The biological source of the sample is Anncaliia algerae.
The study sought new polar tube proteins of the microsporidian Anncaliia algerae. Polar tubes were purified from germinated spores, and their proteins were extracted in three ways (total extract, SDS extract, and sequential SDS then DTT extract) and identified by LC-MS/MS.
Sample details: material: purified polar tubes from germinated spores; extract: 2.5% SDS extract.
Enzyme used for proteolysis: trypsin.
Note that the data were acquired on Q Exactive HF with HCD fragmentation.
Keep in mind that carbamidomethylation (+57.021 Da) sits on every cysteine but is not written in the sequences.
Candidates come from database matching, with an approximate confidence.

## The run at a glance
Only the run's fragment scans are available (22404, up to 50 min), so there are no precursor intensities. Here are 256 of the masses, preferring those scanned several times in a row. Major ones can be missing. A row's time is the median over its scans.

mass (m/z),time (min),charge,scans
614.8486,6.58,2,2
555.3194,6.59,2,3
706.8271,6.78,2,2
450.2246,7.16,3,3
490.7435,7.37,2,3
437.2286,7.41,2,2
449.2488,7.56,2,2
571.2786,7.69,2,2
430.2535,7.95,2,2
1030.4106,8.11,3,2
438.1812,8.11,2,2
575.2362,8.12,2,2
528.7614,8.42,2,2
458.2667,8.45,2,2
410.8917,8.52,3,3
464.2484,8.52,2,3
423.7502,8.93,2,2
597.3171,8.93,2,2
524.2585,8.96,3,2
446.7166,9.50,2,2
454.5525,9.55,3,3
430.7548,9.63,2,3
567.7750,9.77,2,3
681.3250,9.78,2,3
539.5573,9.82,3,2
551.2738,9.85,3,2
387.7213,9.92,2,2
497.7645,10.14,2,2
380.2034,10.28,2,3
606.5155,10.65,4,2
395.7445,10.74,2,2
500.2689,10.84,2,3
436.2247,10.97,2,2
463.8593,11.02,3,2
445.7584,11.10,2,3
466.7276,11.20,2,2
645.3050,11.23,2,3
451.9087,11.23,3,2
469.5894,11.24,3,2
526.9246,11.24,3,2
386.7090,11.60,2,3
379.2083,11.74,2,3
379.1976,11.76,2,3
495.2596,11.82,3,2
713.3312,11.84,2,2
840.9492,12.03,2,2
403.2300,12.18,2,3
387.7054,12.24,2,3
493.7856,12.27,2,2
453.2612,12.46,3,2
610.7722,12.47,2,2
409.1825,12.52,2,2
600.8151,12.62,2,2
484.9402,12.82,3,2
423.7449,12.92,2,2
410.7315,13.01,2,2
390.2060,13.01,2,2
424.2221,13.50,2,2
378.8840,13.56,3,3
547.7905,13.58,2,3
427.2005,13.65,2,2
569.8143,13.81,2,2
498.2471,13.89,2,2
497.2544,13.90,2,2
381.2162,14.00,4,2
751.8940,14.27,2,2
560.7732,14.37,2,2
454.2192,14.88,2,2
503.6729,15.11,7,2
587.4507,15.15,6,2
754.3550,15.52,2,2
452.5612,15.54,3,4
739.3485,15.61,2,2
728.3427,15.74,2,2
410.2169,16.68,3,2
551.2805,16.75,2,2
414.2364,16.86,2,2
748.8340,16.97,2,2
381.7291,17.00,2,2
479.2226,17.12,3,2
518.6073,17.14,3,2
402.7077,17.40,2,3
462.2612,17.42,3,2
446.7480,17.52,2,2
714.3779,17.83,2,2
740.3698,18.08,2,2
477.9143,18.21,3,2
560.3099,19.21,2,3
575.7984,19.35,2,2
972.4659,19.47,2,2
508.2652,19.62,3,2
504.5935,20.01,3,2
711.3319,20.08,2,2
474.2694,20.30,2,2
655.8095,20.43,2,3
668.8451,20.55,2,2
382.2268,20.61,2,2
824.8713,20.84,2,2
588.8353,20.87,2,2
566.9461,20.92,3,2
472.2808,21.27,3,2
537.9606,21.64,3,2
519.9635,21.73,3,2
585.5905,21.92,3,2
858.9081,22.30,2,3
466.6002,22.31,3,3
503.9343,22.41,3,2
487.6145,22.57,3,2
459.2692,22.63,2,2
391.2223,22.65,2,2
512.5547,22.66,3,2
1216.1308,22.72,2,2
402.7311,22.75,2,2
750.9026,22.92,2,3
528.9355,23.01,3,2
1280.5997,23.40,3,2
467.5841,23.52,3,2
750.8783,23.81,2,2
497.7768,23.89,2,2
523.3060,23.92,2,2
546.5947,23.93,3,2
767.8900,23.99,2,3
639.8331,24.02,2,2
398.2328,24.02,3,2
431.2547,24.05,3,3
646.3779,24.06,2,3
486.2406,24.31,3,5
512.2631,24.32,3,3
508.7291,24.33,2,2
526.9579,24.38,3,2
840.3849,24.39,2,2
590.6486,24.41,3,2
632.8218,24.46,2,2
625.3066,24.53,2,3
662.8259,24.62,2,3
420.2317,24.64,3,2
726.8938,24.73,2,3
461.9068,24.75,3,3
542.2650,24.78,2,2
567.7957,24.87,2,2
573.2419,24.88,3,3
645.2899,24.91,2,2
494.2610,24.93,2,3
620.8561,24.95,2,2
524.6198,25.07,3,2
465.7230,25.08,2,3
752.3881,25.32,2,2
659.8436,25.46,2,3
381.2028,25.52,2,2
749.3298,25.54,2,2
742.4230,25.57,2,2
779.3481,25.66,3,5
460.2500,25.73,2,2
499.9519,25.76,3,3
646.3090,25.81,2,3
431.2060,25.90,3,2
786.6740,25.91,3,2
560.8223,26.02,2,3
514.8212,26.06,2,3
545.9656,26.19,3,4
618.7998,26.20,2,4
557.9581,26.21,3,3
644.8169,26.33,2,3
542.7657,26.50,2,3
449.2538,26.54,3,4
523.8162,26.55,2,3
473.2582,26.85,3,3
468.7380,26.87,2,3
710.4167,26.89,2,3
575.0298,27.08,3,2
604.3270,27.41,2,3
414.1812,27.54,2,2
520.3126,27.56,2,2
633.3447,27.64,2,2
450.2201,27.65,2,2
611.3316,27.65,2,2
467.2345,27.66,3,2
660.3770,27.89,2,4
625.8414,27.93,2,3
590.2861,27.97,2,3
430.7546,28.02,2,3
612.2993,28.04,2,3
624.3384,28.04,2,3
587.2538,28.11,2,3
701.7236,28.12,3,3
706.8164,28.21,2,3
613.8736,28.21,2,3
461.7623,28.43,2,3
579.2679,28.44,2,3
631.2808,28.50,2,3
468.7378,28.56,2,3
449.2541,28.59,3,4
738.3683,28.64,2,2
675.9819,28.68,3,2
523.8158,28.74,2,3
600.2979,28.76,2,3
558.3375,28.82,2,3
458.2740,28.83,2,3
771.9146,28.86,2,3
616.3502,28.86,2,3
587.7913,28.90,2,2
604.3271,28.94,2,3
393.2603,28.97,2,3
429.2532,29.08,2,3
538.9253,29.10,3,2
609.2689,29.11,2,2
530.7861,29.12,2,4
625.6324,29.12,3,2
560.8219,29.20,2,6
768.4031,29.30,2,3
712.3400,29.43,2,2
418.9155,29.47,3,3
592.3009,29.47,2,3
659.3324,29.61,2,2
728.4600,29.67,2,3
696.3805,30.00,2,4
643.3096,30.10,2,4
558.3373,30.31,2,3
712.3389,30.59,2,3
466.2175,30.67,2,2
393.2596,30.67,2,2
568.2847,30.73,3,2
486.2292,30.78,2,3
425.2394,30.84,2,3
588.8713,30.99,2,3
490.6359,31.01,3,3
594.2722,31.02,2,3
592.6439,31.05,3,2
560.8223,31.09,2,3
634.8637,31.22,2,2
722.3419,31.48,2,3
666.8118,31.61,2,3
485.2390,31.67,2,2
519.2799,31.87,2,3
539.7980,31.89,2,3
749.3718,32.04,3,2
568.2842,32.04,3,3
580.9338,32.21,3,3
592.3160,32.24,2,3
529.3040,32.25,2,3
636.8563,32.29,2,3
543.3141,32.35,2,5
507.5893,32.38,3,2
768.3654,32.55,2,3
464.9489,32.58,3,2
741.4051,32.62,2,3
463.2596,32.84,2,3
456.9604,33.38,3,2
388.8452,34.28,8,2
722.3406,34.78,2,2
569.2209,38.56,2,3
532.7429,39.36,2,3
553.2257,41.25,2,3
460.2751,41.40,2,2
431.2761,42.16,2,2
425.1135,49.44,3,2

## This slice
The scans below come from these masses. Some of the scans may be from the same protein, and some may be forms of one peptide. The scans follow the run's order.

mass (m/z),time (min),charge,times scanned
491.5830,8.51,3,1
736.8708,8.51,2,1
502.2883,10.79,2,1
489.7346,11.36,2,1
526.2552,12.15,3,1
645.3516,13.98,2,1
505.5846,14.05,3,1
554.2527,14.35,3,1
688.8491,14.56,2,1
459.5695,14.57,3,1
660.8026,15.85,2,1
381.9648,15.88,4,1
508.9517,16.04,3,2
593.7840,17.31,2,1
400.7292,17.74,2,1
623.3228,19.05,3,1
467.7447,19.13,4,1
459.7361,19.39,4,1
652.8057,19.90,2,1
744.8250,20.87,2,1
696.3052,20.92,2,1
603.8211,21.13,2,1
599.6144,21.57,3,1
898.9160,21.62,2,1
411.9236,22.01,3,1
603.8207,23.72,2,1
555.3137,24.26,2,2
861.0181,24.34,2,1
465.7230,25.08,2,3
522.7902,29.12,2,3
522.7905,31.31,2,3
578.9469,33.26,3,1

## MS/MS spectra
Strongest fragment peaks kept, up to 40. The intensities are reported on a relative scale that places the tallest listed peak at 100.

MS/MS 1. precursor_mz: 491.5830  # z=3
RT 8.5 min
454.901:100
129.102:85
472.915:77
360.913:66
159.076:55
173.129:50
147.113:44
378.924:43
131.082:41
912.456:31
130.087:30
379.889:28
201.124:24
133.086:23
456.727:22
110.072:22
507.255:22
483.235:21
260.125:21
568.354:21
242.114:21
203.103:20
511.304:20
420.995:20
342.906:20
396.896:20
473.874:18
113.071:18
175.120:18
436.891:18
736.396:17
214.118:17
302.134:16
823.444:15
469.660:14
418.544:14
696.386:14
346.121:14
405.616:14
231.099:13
Sequence: TGTVTTSENAHNIK [very strong, 99%]
Source protein: Elongation factor 2 (H312_02739, A0A059EXU3)
Peaks accounted for: 129.102: y1-18 | 159.076: b2 | 147.113: y1 | 131.082: a2 | 912.456: y8 | 130.087: y1-17 | 456.727: y8^2 | 110.072: imm H | 507.255: y9^2 | 260.125: b3 | 242.114: b3-18 | 511.304: y4 | 696.386: y6

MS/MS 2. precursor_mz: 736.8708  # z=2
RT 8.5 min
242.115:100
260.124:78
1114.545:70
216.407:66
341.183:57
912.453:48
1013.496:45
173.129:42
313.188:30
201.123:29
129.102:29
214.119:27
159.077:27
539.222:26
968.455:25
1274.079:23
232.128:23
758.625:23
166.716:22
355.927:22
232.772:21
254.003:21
Same neutral mass as scan 1, in a different charge state and at about the same time. The peaks in common include scan 1's b2, b3 and y8.
Sequence: TGTVTTSENAHNIK [strong, 90%]
Source protein: Elongation factor 2 (H312_02739, A0A059EXU3)
Peaks accounted for: 242.115: b3-18 | 260.124: b3 | 1114.545: y10 | 341.183: b4-18 | 912.453: y8 | 1013.496: y9 | 173.129: internal TV-28 | 201.123: internal TV | 129.102: y1-18 | 159.077: b2 | 232.128: a3

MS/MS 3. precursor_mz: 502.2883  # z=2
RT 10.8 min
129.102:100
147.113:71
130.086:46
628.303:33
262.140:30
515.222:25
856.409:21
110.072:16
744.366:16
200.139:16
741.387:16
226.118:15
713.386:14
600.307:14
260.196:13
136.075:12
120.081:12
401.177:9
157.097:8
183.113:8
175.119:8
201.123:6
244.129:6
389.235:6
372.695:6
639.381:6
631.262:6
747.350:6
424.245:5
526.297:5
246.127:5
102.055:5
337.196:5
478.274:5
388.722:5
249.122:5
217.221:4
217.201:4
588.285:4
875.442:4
Sequence: GVAHLHEIK [very strong, 99%]
Source protein: Elongation factor 2 (H312_02739, A0A059EXU3)
Peaks accounted for: 129.102: a2 | 147.113: y1 | 130.086: y1-17 | 110.072: imm H | 744.366: b7 | 200.139: a3 | 260.196: y2 | 157.097: b2 | 389.235: y3 | 372.695: b7^2 | 639.381: y5 | 424.245: y7^2 | 526.297: y4 | 102.055: imm E | 478.274: b5 | 388.722: y6^2

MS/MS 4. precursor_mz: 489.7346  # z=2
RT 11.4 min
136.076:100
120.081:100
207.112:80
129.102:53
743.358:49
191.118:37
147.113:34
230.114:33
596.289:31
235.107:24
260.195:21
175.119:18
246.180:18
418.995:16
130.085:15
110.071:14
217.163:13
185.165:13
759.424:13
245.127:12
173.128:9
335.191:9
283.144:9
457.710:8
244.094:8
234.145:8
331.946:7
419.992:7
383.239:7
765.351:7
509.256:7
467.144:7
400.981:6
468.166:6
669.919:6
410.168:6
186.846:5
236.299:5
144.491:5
Sequence: AYFSSSTSK isolated at M+1 [very strong, 99%]
Source protein: Histone chaperone RTT106/FACT complex subunit SPT16-like middle domain-containing protein (H312_02654, A0A059EYK4)
Peaks accounted for: 136.076: imm Y | 120.081: imm F | 207.112: a2 | 129.102: y1-18 | 743.358: y7 | 147.113: y1 | 596.289: y6 | 235.107: b2 | 130.085: y1-17 | 335.191: y3 | 234.145: y2 | 509.256: y5

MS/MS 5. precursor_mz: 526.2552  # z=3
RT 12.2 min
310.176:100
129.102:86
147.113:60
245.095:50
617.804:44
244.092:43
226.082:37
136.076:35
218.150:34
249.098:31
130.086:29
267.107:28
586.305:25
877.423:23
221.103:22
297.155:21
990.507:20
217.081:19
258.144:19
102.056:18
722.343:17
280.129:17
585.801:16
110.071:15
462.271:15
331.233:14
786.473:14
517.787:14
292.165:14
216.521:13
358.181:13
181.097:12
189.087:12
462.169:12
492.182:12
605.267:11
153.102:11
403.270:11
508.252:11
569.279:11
Sequence: ENVPM[+15.9949]ISEEEKQK [very strong, 99%]
Source protein: Ribosomal protein L22 (H312_00889, A0A059F431)
Peaks accounted for: 129.102: y1-18 | 147.113: y1 | 617.804: y10^2 | 244.092: b2 | 226.082: b2-18 | 130.086: y1-17 | 877.423: y7 | 990.507: y8 | 258.144: y2-17 | 102.056: a1 | 585.801: y10-64^2 | 358.181: internal PM[+15.9949]I | 403.270: y3 | 569.279: y9^2

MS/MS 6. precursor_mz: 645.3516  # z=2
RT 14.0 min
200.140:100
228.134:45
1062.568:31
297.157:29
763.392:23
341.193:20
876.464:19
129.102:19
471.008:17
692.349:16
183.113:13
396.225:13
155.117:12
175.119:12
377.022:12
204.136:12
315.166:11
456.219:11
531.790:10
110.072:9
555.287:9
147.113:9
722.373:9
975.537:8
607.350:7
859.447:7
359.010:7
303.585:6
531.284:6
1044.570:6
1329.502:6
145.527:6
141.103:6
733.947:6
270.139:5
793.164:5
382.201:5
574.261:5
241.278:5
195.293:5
Sequence: NISVIAHVDHGK [very strong, 99%]
Source protein: Elongation factor 2 (H312_02739, A0A059EXU3)
Peaks accounted for: 200.140: a2 | 228.134: b2 | 1062.568: y10 | 297.157: b3-18 | 763.392: y7 | 341.193: y3 | 876.464: y8 | 129.102: y1-18 | 692.349: y6 | 396.225: b4-18 | 204.136: y2 | 315.166: b3 | 456.219: y4 | 531.790: y10^2 | 110.072: imm H | 555.287: y5 | 147.113: y1 | 975.537: y9 | 859.447: y8-17 | 1044.570: y10-18 | 382.201: y7^2

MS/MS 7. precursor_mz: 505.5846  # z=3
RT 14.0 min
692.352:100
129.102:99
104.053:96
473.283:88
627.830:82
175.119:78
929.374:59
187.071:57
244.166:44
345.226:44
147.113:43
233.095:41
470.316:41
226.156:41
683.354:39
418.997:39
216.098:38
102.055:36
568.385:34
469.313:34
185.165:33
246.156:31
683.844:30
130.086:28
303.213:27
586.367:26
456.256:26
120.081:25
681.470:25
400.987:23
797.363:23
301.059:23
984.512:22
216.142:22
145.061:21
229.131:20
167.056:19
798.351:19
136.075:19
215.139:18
Sequence: MENRPDGEIQVAR [very strong, 99%]
Source protein: Elongation factor 2 (H312_02739, A0A059EXU3)
Peaks accounted for: 692.352: y12^2 | 104.053: imm M | 473.283: y4 | 627.830: y11^2 | 175.119: y1 | 929.374: b8 | 187.071: internal GE | 345.226: y3 | 233.095: a2 | 683.354: y12-18^2 | 102.055: imm E | 246.156: y2 | 683.844: y12-17^2 | 586.367: y5 | 456.256: y4-17 | 984.512: y9 | 229.131: y2-17

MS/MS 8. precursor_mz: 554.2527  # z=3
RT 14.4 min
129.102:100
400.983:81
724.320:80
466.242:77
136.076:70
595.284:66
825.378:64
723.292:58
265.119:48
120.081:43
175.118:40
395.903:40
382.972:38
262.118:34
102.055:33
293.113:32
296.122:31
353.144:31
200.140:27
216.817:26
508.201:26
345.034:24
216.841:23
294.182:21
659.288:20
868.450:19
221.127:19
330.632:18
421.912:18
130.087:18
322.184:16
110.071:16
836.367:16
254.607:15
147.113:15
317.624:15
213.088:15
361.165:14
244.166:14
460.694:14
Sequence: RGM[+15.9949]M[+15.9949]TNLTEEGSFR [very strong, 99%]
Source protein: Elongation factor 2 (H312_02739, A0A059EXU3)
Peaks accounted for: 724.320: y6 | 466.242: y4 | 595.284: y5 | 825.378: y7 | 723.292: b6 | 120.081: imm F | 175.118: y1 | 102.055: imm E | 296.122: b5-18^2 | 353.144: b6-18^2 | 508.201: b4 | 659.288: b6-64 | 322.184: y2 | 836.367: b7 | 254.607: b4^2 | 361.165: b3 | 460.694: b8-17^2

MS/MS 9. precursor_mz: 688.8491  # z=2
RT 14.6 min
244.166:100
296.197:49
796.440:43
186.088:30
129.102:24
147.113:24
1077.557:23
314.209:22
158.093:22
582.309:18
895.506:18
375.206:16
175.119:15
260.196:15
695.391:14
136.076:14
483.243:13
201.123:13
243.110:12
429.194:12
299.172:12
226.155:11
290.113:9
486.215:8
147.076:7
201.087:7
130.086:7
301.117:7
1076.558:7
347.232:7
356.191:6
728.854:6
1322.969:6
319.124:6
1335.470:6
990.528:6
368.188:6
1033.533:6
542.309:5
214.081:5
Sequence: SSGSYVTIVGHNR [very strong, 99%]
Source protein: Large ribosomal subunit protein uL2 C-terminal domain-containing protein (H312_00732, A0A059F3H0)
Peaks accounted for: 296.197: internal VTI-18 | 796.440: y7 | 314.209: internal VTI | 158.093: y1-17 | 582.309: y5 | 895.506: y8 | 175.119: y1 | 695.391: y6 | 136.076: imm Y | 483.243: y4 | 147.076: a2 | 301.117: b4-18 | 319.124: b4 | 214.081: b3-18

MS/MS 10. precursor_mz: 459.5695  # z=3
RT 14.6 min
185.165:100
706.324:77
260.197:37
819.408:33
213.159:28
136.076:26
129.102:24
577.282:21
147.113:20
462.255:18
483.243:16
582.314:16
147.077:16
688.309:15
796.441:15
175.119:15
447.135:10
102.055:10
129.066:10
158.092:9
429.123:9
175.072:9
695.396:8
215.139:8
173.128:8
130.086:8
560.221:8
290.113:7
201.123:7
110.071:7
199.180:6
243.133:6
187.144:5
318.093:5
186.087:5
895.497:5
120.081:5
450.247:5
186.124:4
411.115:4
Same neutral mass as scan 9, at another charge and at about the same time. Shared peaks include scan 9's y1, y4, y5, y6 and y7.
Sequence: SSGSYVTIVGHNR [very strong, 99%]
Source protein: Large ribosomal subunit protein uL2 C-terminal domain-containing protein (H312_00732, A0A059F3H0)
Peaks accounted for: 136.076: imm Y | 483.243: y4 | 582.314: y5 | 147.077: a2 | 796.441: y7 | 175.119: y1 | 158.092: y1-17 | 175.072: b2 | 695.396: y6 | 110.071: imm H

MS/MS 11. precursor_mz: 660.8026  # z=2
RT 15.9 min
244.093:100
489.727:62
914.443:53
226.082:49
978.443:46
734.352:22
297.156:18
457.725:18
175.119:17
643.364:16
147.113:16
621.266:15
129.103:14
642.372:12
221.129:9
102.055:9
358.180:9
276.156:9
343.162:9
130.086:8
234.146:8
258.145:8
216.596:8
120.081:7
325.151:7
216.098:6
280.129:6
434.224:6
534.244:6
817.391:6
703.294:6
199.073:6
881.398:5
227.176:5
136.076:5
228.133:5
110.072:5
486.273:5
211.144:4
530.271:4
Against scan 5, this peptide measures about 256.15 Da lighter. Shared peaks include that scan's b2 and y1. Shifted by that mass, divided by the ion's charge: scan 5's y7 to 621.266 (y5 here), y8 to 734.352 (y6 here), y10^2 to 489.727 (y8^2 here).
Sequence: ENVPM[+15.9949]ISEEEK [very strong, 99%]
Source protein: Ribosomal protein L22 (H312_00889, A0A059F431)
Peaks accounted for: 244.093: b2 | 489.727: y8^2 | 914.443: y8-64 | 226.082: b2-18 | 978.443: y8 | 734.352: y6 | 457.725: y8-64^2 | 147.113: y1 | 621.266: y5 | 129.103: y1-18 | 102.055: a1 | 358.180: internal PM[+15.9949]I | 276.156: y2 | 343.162: b3 | 130.086: y1-17 | 258.145: y2-18 | 325.151: b3-18 | 216.098: a2 | 534.244: y4 | 817.391: y7-64 | 703.294: internal PM[+15.9949]ISEE | 881.398: y7

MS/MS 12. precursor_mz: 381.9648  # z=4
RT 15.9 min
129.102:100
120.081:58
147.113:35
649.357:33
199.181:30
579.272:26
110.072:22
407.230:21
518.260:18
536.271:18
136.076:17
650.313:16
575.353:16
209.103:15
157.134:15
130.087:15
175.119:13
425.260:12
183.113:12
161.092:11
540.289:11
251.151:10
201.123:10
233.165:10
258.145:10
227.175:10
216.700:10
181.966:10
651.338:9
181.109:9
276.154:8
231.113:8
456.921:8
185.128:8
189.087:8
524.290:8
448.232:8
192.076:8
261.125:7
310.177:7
Sequence: GVAHLHEIKDHLR [very strong, 99%]
Source protein: Elongation factor 2 (H312_02739, A0A059EXU3)
Peaks accounted for: 129.102: a2 | 649.357: y10^2 | 110.072: imm H | 175.119: y1 | 425.260: y3 | 540.289: y4 | 456.921: y11^3 | 524.290: y8^2

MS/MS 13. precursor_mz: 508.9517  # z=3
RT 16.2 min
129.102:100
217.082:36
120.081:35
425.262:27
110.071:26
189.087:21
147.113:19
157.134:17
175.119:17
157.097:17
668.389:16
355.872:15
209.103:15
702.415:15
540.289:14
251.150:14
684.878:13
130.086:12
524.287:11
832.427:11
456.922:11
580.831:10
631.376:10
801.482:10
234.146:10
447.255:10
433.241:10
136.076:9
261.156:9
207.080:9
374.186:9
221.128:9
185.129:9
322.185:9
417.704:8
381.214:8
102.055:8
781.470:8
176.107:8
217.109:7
Same neutral mass as scan 12, in a different charge state and at about the same time. Recurring here: scan 12's y1, y3, y4, y8^2 and y11^3.
Sequence: GVAHLHEIKDHLR [very strong, 99%]
Source protein: Elongation factor 2 (H312_02739, A0A059EXU3)
Peaks accounted for: 129.102: a2 | 425.262: y3 | 110.071: imm H | 175.119: y1 | 157.097: b2 | 668.389: y5 | 209.103: internal AH | 540.289: y4 | 251.150: internal HL | 684.878: y11^2 | 524.287: y8^2 | 456.922: y11^3 | 580.831: y9^2 | 433.241: y10^3 | 322.185: internal AHL | 102.055: imm E | 781.470: y6

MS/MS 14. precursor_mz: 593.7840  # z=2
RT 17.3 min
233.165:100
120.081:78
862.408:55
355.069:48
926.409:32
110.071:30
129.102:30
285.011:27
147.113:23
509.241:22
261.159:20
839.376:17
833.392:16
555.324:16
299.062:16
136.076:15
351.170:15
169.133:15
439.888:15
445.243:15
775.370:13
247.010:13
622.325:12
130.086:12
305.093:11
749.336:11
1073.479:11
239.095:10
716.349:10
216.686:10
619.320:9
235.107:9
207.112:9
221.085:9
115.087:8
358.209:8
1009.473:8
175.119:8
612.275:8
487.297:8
Sequence: IFSGCISAGM[+15.9949]K [very strong, 99%]
Source protein: Elongation factor 2 (H312_02739, A0A059EXU3)
Peaks accounted for: 233.165: a2 | 120.081: imm F | 862.408: y9-64 | 926.409: y9 | 129.102: y1-18 | 147.113: y1 | 509.241: y5 | 261.159: b2 | 839.376: y8 | 351.170: y3 | 445.243: y5-64 | 622.325: y6 | 130.086: y1-17 | 305.093: internal SGC | 1073.479: y10 | 235.107: internal FS | 207.112: internal FS-28 | 358.209: y4-64 | 1009.473: y10-64

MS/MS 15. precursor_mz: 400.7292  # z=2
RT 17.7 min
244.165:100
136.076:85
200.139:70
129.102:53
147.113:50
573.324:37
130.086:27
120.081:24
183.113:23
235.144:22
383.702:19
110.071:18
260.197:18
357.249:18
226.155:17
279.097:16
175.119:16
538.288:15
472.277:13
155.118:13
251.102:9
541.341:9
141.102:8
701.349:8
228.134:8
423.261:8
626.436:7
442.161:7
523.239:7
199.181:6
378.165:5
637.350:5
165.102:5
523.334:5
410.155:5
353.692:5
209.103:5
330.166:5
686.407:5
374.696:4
Sequence: NLTDLPK [very strong, 99%]
Source protein: Elongation factor 2 (H312_02739, A0A059EXU3)
Peaks accounted for: 244.165: y2 | 200.139: a2 | 129.102: y1-18 | 147.113: y1 | 573.324: y5 | 130.086: y1-17 | 357.249: y3 | 226.155: y2-18 | 472.277: y4 | 228.134: b2 | 330.166: internal LTD | 686.407: y6

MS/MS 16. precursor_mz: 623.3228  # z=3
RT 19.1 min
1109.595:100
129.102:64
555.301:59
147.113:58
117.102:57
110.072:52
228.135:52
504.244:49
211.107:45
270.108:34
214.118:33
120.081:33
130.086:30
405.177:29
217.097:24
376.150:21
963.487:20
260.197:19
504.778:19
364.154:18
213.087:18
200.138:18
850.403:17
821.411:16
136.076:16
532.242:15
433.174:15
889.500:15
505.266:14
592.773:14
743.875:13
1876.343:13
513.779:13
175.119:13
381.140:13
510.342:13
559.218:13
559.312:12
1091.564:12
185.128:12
Sequence: VQGPDYVPGSKDDLHIK [strong, 90%]
Source protein: Elongation factor 2 (H312_02739, A0A059EXU3)
Peaks accounted for: 1109.595: y10 | 129.102: y1-18 | 555.301: y10^2 | 147.113: y1 | 110.072: imm H | 228.135: b2 | 211.107: b2-17 | 270.108: internal GPD | 130.086: y1-17 | 376.150: internal PDY | 260.197: y2 | 213.087: internal PD | 200.138: a2 | 136.076: imm Y | 433.174: internal GPDY | 743.875: y13^2 | 510.342: y4

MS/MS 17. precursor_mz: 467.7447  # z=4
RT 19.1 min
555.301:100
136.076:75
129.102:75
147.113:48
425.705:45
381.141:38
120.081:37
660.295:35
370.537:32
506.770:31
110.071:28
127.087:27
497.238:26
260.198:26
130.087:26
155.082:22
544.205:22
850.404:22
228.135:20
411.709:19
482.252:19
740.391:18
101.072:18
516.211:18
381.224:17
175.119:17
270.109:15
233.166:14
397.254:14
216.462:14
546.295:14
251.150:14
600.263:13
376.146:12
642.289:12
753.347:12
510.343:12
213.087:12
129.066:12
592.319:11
The same neutral mass as scan 16, at another charge and at about the same time. Recurring here: that scan's b2, y1, y2, y4 and y10^2.
Sequence: VQGPDYVPGSKDDLHIK [very strong, 99%]
Source protein: Elongation factor 2 (H312_02739, A0A059EXU3)
Peaks accounted for: 555.301: y10^2 | 136.076: imm Y | 129.102: y1-18 | 147.113: y1 | 660.295: b6 | 370.537: y10^3 | 506.770: y9^2 | 110.071: imm H | 127.087: internal GP-28 | 497.238: b5 | 260.198: y2 | 130.087: y1-17 | 155.082: internal GP | 228.135: b2 | 740.391: y6 | 101.072: imm Q | 270.109: internal GPD | 397.254: y3 | 546.295: y10-18^2 | 251.150: internal LH | 600.263: internal PGSKDD | 642.289: b6-18 | 510.343: y4 | 213.087: internal PD

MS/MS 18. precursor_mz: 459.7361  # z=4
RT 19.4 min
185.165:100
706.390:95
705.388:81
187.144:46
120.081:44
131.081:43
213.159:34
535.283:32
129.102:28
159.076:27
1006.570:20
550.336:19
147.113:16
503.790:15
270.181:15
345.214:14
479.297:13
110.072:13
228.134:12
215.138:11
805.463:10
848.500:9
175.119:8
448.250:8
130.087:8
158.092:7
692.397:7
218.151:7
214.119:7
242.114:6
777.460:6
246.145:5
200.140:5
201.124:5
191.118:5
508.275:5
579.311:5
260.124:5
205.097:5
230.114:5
Sequence: VNAFDSHPCHIQIVAK [weak, 60%]
Source protein: Ribosomal protein L22 (H312_00889, A0A059F431), if the peptide is right
Peaks accounted for: 120.081: imm F | 129.102: y1-18 | 147.113: y1 | 110.072: imm H | 130.087: y1-17 | 218.151: y2 | 214.119: b2 | 200.140: y2-18 | 201.124: y2-17

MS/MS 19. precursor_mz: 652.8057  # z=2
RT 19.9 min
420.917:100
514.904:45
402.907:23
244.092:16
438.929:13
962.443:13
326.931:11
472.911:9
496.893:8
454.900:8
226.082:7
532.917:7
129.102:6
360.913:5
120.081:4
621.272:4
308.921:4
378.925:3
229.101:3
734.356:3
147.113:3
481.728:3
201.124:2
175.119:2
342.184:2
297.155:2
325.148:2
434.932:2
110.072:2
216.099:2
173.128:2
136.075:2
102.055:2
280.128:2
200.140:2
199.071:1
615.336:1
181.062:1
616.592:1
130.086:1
Against scan 11, the neutral mass is about 15.99 Da lighter. Shared peaks include scan 11's b2, y1, y5 and y6. Moved by the same mass, divided by the ion's charge: that scan's y8 to 962.443, y8^2 to 481.728.
Sequence: ENVPMISEEEK [very strong, 99%]
Source protein: Ribosomal protein L22 (H312_00889, A0A059F431)
Peaks accounted for: 244.092: b2 | 962.443: y8 | 226.082: b2-18 | 129.102: y1-18 | 621.272: y5 | 734.356: y6 | 147.113: y1 | 481.728: y8^2 | 325.148: b3-18 | 216.099: a2 | 102.055: a1 | 130.086: y1-17

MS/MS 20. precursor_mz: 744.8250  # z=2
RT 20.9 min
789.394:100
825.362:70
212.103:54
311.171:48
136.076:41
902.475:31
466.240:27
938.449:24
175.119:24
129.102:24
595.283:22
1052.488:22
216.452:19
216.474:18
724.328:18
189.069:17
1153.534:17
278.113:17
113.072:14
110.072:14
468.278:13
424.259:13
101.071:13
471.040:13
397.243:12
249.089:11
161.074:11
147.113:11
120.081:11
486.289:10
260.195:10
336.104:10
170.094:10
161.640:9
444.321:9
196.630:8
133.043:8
Against scan 8, the neutral mass is about 172.10 Da lighter. Recurring here: that scan's y1, y4, y5, y6 and y7. Moved by the same mass: that scan's b3 to 189.069 (b2 here), b4 to 336.104 (b3 here).
Sequence: GMM[+15.9949]TNLTEEGSFR [very strong, 98%]
Source protein: Elongation factor 2 (H312_02739, A0A059EXU3)
Peaks accounted for: 825.362: y7 | 466.240: y4 | 938.449: y8 | 175.119: y1 | 595.283: y5 | 1052.488: y9 | 724.328: y6 | 189.069: b2 | 1153.534: y10 | 161.074: a2 | 120.081: imm F | 336.104: b3

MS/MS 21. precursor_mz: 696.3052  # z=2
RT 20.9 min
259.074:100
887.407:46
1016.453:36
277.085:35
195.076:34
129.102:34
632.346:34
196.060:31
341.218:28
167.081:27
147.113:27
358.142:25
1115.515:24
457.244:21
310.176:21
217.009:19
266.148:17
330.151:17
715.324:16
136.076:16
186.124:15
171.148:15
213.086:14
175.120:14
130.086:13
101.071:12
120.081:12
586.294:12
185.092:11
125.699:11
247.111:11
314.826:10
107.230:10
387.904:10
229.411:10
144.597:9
Sequence: EM[+15.9949]VETAEEFYK [very strong, 99%]
Source protein: serine--tRNA ligase (H312_03435, A0A059EWD4)
Peaks accounted for: 259.074: b2-18 | 887.407: y7 | 1016.453: y8 | 277.085: b2 | 129.102: y1-18 | 147.113: y1 | 358.142: b3-18 | 1115.515: y9 | 457.244: y3 | 310.176: y2 | 715.324: y5 | 136.076: imm Y | 213.086: b2-64 | 130.086: y1-17 | 120.081: imm F | 586.294: y4 | 247.111: internal M[+15.9949]V

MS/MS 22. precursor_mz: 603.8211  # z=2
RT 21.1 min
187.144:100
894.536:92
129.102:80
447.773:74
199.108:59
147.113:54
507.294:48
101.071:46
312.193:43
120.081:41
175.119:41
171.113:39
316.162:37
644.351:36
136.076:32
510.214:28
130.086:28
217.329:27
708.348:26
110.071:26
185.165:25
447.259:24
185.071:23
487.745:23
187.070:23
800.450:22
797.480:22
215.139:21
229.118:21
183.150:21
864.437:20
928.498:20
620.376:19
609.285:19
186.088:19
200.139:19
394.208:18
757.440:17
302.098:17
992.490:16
Sequence: TIQGVVVM[+15.9949]MGR [weak, 60%]; TIQGVVVMM[+15.9949]GR [very weak, 35%]
Localization is not certain.
Source protein: Elongation factor 2 (H312_02739, A0A059EXU3)
Fragments explained for the first candidate: 187.144: a2 | 101.071: imm Q | 175.119: y1 | 644.351: y6-64 | 510.214: y4 | 708.348: y6 | 215.139: b2 | 864.437: y8 | 928.498: y9-64 | 609.285: y5 | 992.490: y9

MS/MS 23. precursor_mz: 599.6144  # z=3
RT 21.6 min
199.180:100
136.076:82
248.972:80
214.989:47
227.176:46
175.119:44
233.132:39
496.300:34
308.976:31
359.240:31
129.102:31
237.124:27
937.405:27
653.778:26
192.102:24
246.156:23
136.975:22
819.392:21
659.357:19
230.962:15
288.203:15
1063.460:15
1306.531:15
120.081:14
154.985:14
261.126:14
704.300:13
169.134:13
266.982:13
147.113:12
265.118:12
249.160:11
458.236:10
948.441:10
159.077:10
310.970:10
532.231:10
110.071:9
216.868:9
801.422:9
Sequence: LLYTGGEDECYHAIR [very strong, 99%]
Source protein: Elongation factor 2 (H312_02739, A0A059EXU3)
Peaks accounted for: 199.180: a2 | 136.076: imm Y | 227.176: b2 | 175.119: y1 | 496.300: y4 | 359.240: y3 | 237.124: internal YT-28 | 653.778: y11^2 | 819.392: y6 | 659.357: y5 | 288.203: y2 | 1063.460: y8 | 1306.531: y11 | 704.300: y12^2 | 265.118: internal YT | 948.441: y7 | 159.077: internal TG | 532.231: y8^2 | 110.071: imm H

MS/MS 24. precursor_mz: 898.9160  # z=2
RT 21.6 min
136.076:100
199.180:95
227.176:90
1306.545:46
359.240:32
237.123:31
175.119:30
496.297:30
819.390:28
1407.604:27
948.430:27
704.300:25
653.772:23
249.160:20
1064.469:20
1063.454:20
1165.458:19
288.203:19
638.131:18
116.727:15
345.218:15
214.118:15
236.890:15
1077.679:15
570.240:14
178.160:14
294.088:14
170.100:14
Same neutral mass as scan 23, in a different charge state and at about the same time. Recurring here: scan 23's y3, y4, y6, y7, y8, y11, y11^2 and y12^2.
Sequence: LLYTGGEDECYHAIR [very strong, 99%]
Source protein: Elongation factor 2 (H312_02739, A0A059EXU3)
Peaks accounted for: 136.076: imm Y | 199.180: a2 | 227.176: b2 | 1306.545: y11 | 359.240: y3 | 175.119: y1 | 496.297: y4 | 819.390: y6 | 1407.604: y12 | 948.430: y7 | 704.300: y12^2 | 653.772: y11^2 | 1063.454: y8 | 288.203: y2

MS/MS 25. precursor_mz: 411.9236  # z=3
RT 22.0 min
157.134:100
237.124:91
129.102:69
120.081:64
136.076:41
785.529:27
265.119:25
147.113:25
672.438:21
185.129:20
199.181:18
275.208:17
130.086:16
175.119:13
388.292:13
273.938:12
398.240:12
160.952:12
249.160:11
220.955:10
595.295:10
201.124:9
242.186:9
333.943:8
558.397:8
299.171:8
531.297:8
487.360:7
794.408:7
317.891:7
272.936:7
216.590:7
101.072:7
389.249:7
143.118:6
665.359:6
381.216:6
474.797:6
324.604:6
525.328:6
Sequence: AITYLNAVIKK [very strong, 99%]
Source protein: Ribosomal protein L22 (H312_00889, A0A059F431)
Peaks accounted for: 157.134: a2 | 237.124: internal TY-28 | 129.102: y1-18 | 136.076: imm Y | 785.529: y7 | 265.119: internal TY | 147.113: y1 | 672.438: y6 | 185.129: b2 | 275.208: y2 | 130.086: y1-17 | 388.292: y3 | 398.240: internal LNAV | 242.186: internal IK | 558.397: y5 | 299.171: internal LNA | 487.360: y4 | 474.797: y8^2 | 525.328: y9^2

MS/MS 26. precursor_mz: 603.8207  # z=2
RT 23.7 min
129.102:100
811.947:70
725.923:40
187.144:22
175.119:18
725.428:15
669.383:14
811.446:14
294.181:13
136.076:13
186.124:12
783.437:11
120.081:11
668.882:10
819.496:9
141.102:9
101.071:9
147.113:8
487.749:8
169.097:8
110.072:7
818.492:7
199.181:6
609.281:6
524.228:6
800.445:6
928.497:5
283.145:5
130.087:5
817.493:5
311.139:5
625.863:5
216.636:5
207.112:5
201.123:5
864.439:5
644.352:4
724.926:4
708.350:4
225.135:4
Sequence: TIQGVVVM[+15.9949]MGR [weak, 55%]; TIQGVVVMM[+15.9949]GR [very weak, 35%]
Localization is not certain.
Source protein: Elongation factor 2 (H312_02739, A0A059EXU3)
Fragments explained for the first candidate: 187.144: a2 | 175.119: y1 | 101.071: imm Q | 609.281: y5 | 800.445: y8-64 | 864.439: y8 | 644.352: y6-64 | 708.350: y6

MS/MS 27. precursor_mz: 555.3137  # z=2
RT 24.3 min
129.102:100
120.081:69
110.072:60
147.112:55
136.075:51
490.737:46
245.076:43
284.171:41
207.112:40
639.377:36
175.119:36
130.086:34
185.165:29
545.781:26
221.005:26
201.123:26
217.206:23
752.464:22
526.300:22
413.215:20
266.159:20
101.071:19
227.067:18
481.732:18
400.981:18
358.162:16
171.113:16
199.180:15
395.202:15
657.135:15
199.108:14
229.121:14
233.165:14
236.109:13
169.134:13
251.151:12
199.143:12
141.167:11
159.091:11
Sequence: EDLLLIEHK [very strong, 99%]
Source protein: Histone chaperone RTT106/FACT complex subunit SPT16-like middle domain-containing protein (H312_02654, A0A059EYK4)
Peaks accounted for: 129.102: y1-18 | 110.072: imm H | 147.112: y1 | 245.076: b2 | 284.171: y2 | 639.377: y5 | 130.086: y1-17 | 752.464: y6 | 526.300: y4 | 413.215: y3 | 266.159: y2-18 | 227.067: b2-18 | 358.162: b3 | 395.202: y3-18

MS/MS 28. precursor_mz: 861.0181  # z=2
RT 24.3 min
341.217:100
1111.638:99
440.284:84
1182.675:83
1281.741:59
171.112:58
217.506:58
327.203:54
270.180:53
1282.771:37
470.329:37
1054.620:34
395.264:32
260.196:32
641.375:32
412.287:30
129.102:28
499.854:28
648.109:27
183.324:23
Sequence: AVIGVVAGGGVNEKPILK [strong, 90%]
Source protein: Large ribosomal subunit protein uL2 C-terminal domain-containing protein (H312_00732, A0A059F3H0)
Peaks accounted for: 341.217: b4 | 1111.638: y11 | 440.284: b5 | 1182.675: y12 | 1281.741: y13 | 171.112: b2 | 327.203: internal GVVA | 270.180: internal VIG | 470.329: y4 | 1054.620: y10 | 260.196: y2 | 641.375: y13^2 | 412.287: a5 | 129.102: y1-18

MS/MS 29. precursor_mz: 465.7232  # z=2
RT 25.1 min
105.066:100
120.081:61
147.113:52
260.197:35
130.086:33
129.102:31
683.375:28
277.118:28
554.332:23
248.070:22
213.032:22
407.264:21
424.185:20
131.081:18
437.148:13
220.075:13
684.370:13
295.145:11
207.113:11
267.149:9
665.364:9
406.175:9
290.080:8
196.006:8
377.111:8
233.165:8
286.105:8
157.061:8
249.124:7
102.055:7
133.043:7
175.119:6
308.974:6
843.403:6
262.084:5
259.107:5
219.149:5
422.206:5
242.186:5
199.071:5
Sequence: SCEFFLK [very strong, 99%]
Source protein: Ribosomal protein L22 (H312_00889, A0A059F431)
Peaks accounted for: 120.081: imm F | 147.113: y1 | 260.197: y2 | 130.086: y1-17 | 129.102: y1-18 | 683.375: y5 | 277.118: internal EF | 554.332: y4 | 248.070: b2 | 407.264: y3 | 424.185: internal EFF | 437.148: internal CEF | 220.075: a2 | 295.145: internal FF | 267.149: internal FF-28 | 665.364: y5-18 | 406.175: internal EFF-18 | 290.080: internal CE | 377.111: b3 | 249.124: internal EF-28 | 102.055: imm E | 133.043: imm C(cam) | 843.403: y6 | 262.084: internal CE-28 | 259.107: internal EF-18 | 422.206: y6^2 | 242.186: y2-18

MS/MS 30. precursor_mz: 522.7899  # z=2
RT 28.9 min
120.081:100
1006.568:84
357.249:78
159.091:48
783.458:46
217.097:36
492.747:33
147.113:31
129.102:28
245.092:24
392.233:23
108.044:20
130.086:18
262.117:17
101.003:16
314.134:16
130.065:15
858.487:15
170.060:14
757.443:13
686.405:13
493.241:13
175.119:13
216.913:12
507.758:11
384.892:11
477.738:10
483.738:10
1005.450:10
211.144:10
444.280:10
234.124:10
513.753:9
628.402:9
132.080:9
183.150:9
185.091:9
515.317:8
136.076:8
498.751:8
Sequence: FNPSELPLK [very strong, 98%]
Source protein: serine--tRNA ligase (H312_03435, A0A059EWD4)
Peaks accounted for: 120.081: imm F | 357.249: y3 | 783.458: y7 | 147.113: y1 | 129.102: y1-18 | 245.092: b2-17 | 392.233: y7^2 | 130.086: y1-17 | 262.117: b2 | 314.134: internal PSE | 686.405: y6 | 211.144: internal LP | 234.124: a2 | 183.150: internal LP-28 | 185.091: internal PS

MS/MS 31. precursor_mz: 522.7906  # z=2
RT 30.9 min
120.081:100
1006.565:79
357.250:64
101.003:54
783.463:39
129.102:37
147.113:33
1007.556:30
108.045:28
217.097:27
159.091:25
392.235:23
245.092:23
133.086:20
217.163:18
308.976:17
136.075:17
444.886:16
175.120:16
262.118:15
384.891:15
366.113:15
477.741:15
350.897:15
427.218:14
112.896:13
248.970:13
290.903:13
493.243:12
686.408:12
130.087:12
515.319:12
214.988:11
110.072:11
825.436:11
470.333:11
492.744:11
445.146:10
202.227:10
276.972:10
Same precursor as scan 30, but 2 min later. Shared peaks include that scan's b2, y1, y3, y6, y7 and y7^2.
Sequence: FNPSELPLK [very strong, 99%]
Source protein: serine--tRNA ligase (H312_03435, A0A059EWD4)
Peaks accounted for: 120.081: imm F | 357.250: y3 | 783.463: y7 | 129.102: y1-18 | 147.113: y1 | 392.235: y7^2 | 245.092: b2-17 | 262.118: b2 | 427.218: internal PSEL | 686.408: y6 | 130.087: y1-17 | 470.333: y4

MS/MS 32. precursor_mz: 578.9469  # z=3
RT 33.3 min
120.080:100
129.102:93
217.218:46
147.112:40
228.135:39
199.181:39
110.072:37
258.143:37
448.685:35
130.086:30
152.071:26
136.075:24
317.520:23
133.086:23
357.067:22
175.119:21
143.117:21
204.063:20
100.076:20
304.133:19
Sequence: unknown

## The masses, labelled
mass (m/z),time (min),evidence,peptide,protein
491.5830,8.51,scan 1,TGTVTTSENAHNIK,Elongation factor 2 (A0A059EXU3)
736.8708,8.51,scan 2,TGTVTTSENAHNIK,Elongation factor 2 (A0A059EXU3)
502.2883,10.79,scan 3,GVAHLHEIK,Elongation factor 2 (A0A059EXU3)
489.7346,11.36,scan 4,AYFSSSTSK isolated at M+1,Histone chaperone RTT106/FACT complex subunit SPT16-like middle domain-containing protein (A0A059EYK4)
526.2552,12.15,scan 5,ENVPM[+15.9949]ISEEEKQK,Ribosomal protein L22 (A0A059F431)
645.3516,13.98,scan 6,NISVIAHVDHGK,Elongation factor 2 (A0A059EXU3)
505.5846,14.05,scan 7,MENRPDGEIQVAR,Elongation factor 2 (A0A059EXU3)
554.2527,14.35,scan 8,RGM[+15.9949]M[+15.9949]TNLTEEGSFR,Elongation factor 2 (A0A059EXU3)
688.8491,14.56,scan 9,SSGSYVTIVGHNR,Large ribosomal subunit protein uL2 C-terminal domain-containing protein (A0A059F3H0)
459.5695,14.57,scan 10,SSGSYVTIVGHNR,Large ribosomal subunit protein uL2 C-terminal domain-containing protein (A0A059F3H0)
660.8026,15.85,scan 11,ENVPM[+15.9949]ISEEEK,Ribosomal protein L22 (A0A059F431)
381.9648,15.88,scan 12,GVAHLHEIKDHLR,Elongation factor 2 (A0A059EXU3)
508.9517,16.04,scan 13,GVAHLHEIKDHLR,Elongation factor 2 (A0A059EXU3)
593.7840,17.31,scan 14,IFSGCISAGM[+15.9949]K,Elongation factor 2 (A0A059EXU3)
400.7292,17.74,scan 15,NLTDLPK,Elongation factor 2 (A0A059EXU3)
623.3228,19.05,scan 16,VQGPDYVPGSKDDLHIK,Elongation factor 2 (A0A059EXU3)
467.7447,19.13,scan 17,VQGPDYVPGSKDDLHIK,Elongation factor 2 (A0A059EXU3)
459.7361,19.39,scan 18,VNAFDSHPCHIQIVAK (uncertain),"Ribosomal protein L22 (A0A059F431), if the peptide is right"
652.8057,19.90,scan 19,ENVPMISEEEK,Ribosomal protein L22 (A0A059F431)
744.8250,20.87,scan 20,GMM[+15.9949]TNLTEEGSFR,Elongation factor 2 (A0A059EXU3)
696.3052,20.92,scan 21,EM[+15.9949]VETAEEFYK,serine--tRNA ligase (A0A059EWD4)
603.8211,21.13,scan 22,TIQGVVVM[+15.9949]MGR (site uncertain),Elongation factor 2 (A0A059EXU3)
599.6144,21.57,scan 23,LLYTGGEDECYHAIR,Elongation factor 2 (A0A059EXU3)
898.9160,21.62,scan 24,LLYTGGEDECYHAIR,Elongation factor 2 (A0A059EXU3)
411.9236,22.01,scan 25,AITYLNAVIKK,Ribosomal protein L22 (A0A059F431)
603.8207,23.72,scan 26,TIQGVVVM[+15.9949]MGR (site uncertain),Elongation factor 2 (A0A059EXU3)
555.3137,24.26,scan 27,EDLLLIEHK,Histone chaperone RTT106/FACT complex subunit SPT16-like middle domain-containing protein (A0A059EYK4)
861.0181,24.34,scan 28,AVIGVVAGGGVNEKPILK,Large ribosomal subunit protein uL2 C-terminal domain-containing protein (A0A059F3H0)
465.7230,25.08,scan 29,SCEFFLK,Ribosomal protein L22 (A0A059F431)
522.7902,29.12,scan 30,FNPSELPLK,serine--tRNA ligase (A0A059EWD4)
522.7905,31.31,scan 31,FNPSELPLK,serine--tRNA ligase (A0A059EWD4)
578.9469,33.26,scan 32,unlabelled,-

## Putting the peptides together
- Scans 1, 2, 3, 6, 7, 8, 12, 13, 14, 15, 16, 17, 20, 22, 23, 24 and 26: 12 peptides of Elongation factor 2 (H312_02739, A0A059EXU3). These scans cover residues 21-32, 239-251, 365-379, 410-420, 423-450, 476-489, 507-513, 661-673 and 760-773 of its 849 residues.
- Scans 4 and 27: 2 peptides of Histone chaperone RTT106/FACT complex subunit SPT16-like middle domain-containing protein (H312_02654, A0A059EYK4). These scans cover residues 272-280 and 324-332 of its 418 residues.
- Scans 5, 11, 19, 25 and 29: 4 peptides of Ribosomal protein L22 (H312_00889, A0A059F431). These scans cover residues 44-54, 87-93 and 155-167 of its 172 residues. Scan 18 may belong here too.
- Scans 9, 10 and 28: 2 peptides of Large ribosomal subunit protein uL2 C-terminal domain-containing protein (H312_00732, A0A059F3H0). These scans cover residues 121-133 and 156-173 of its 247 residues.
- Scans 21, 30 and 31: 2 peptides of serine--tRNA ligase (H312_03435, A0A059EWD4). These scans cover residues 246-254 and 302-312 of its 427 residues.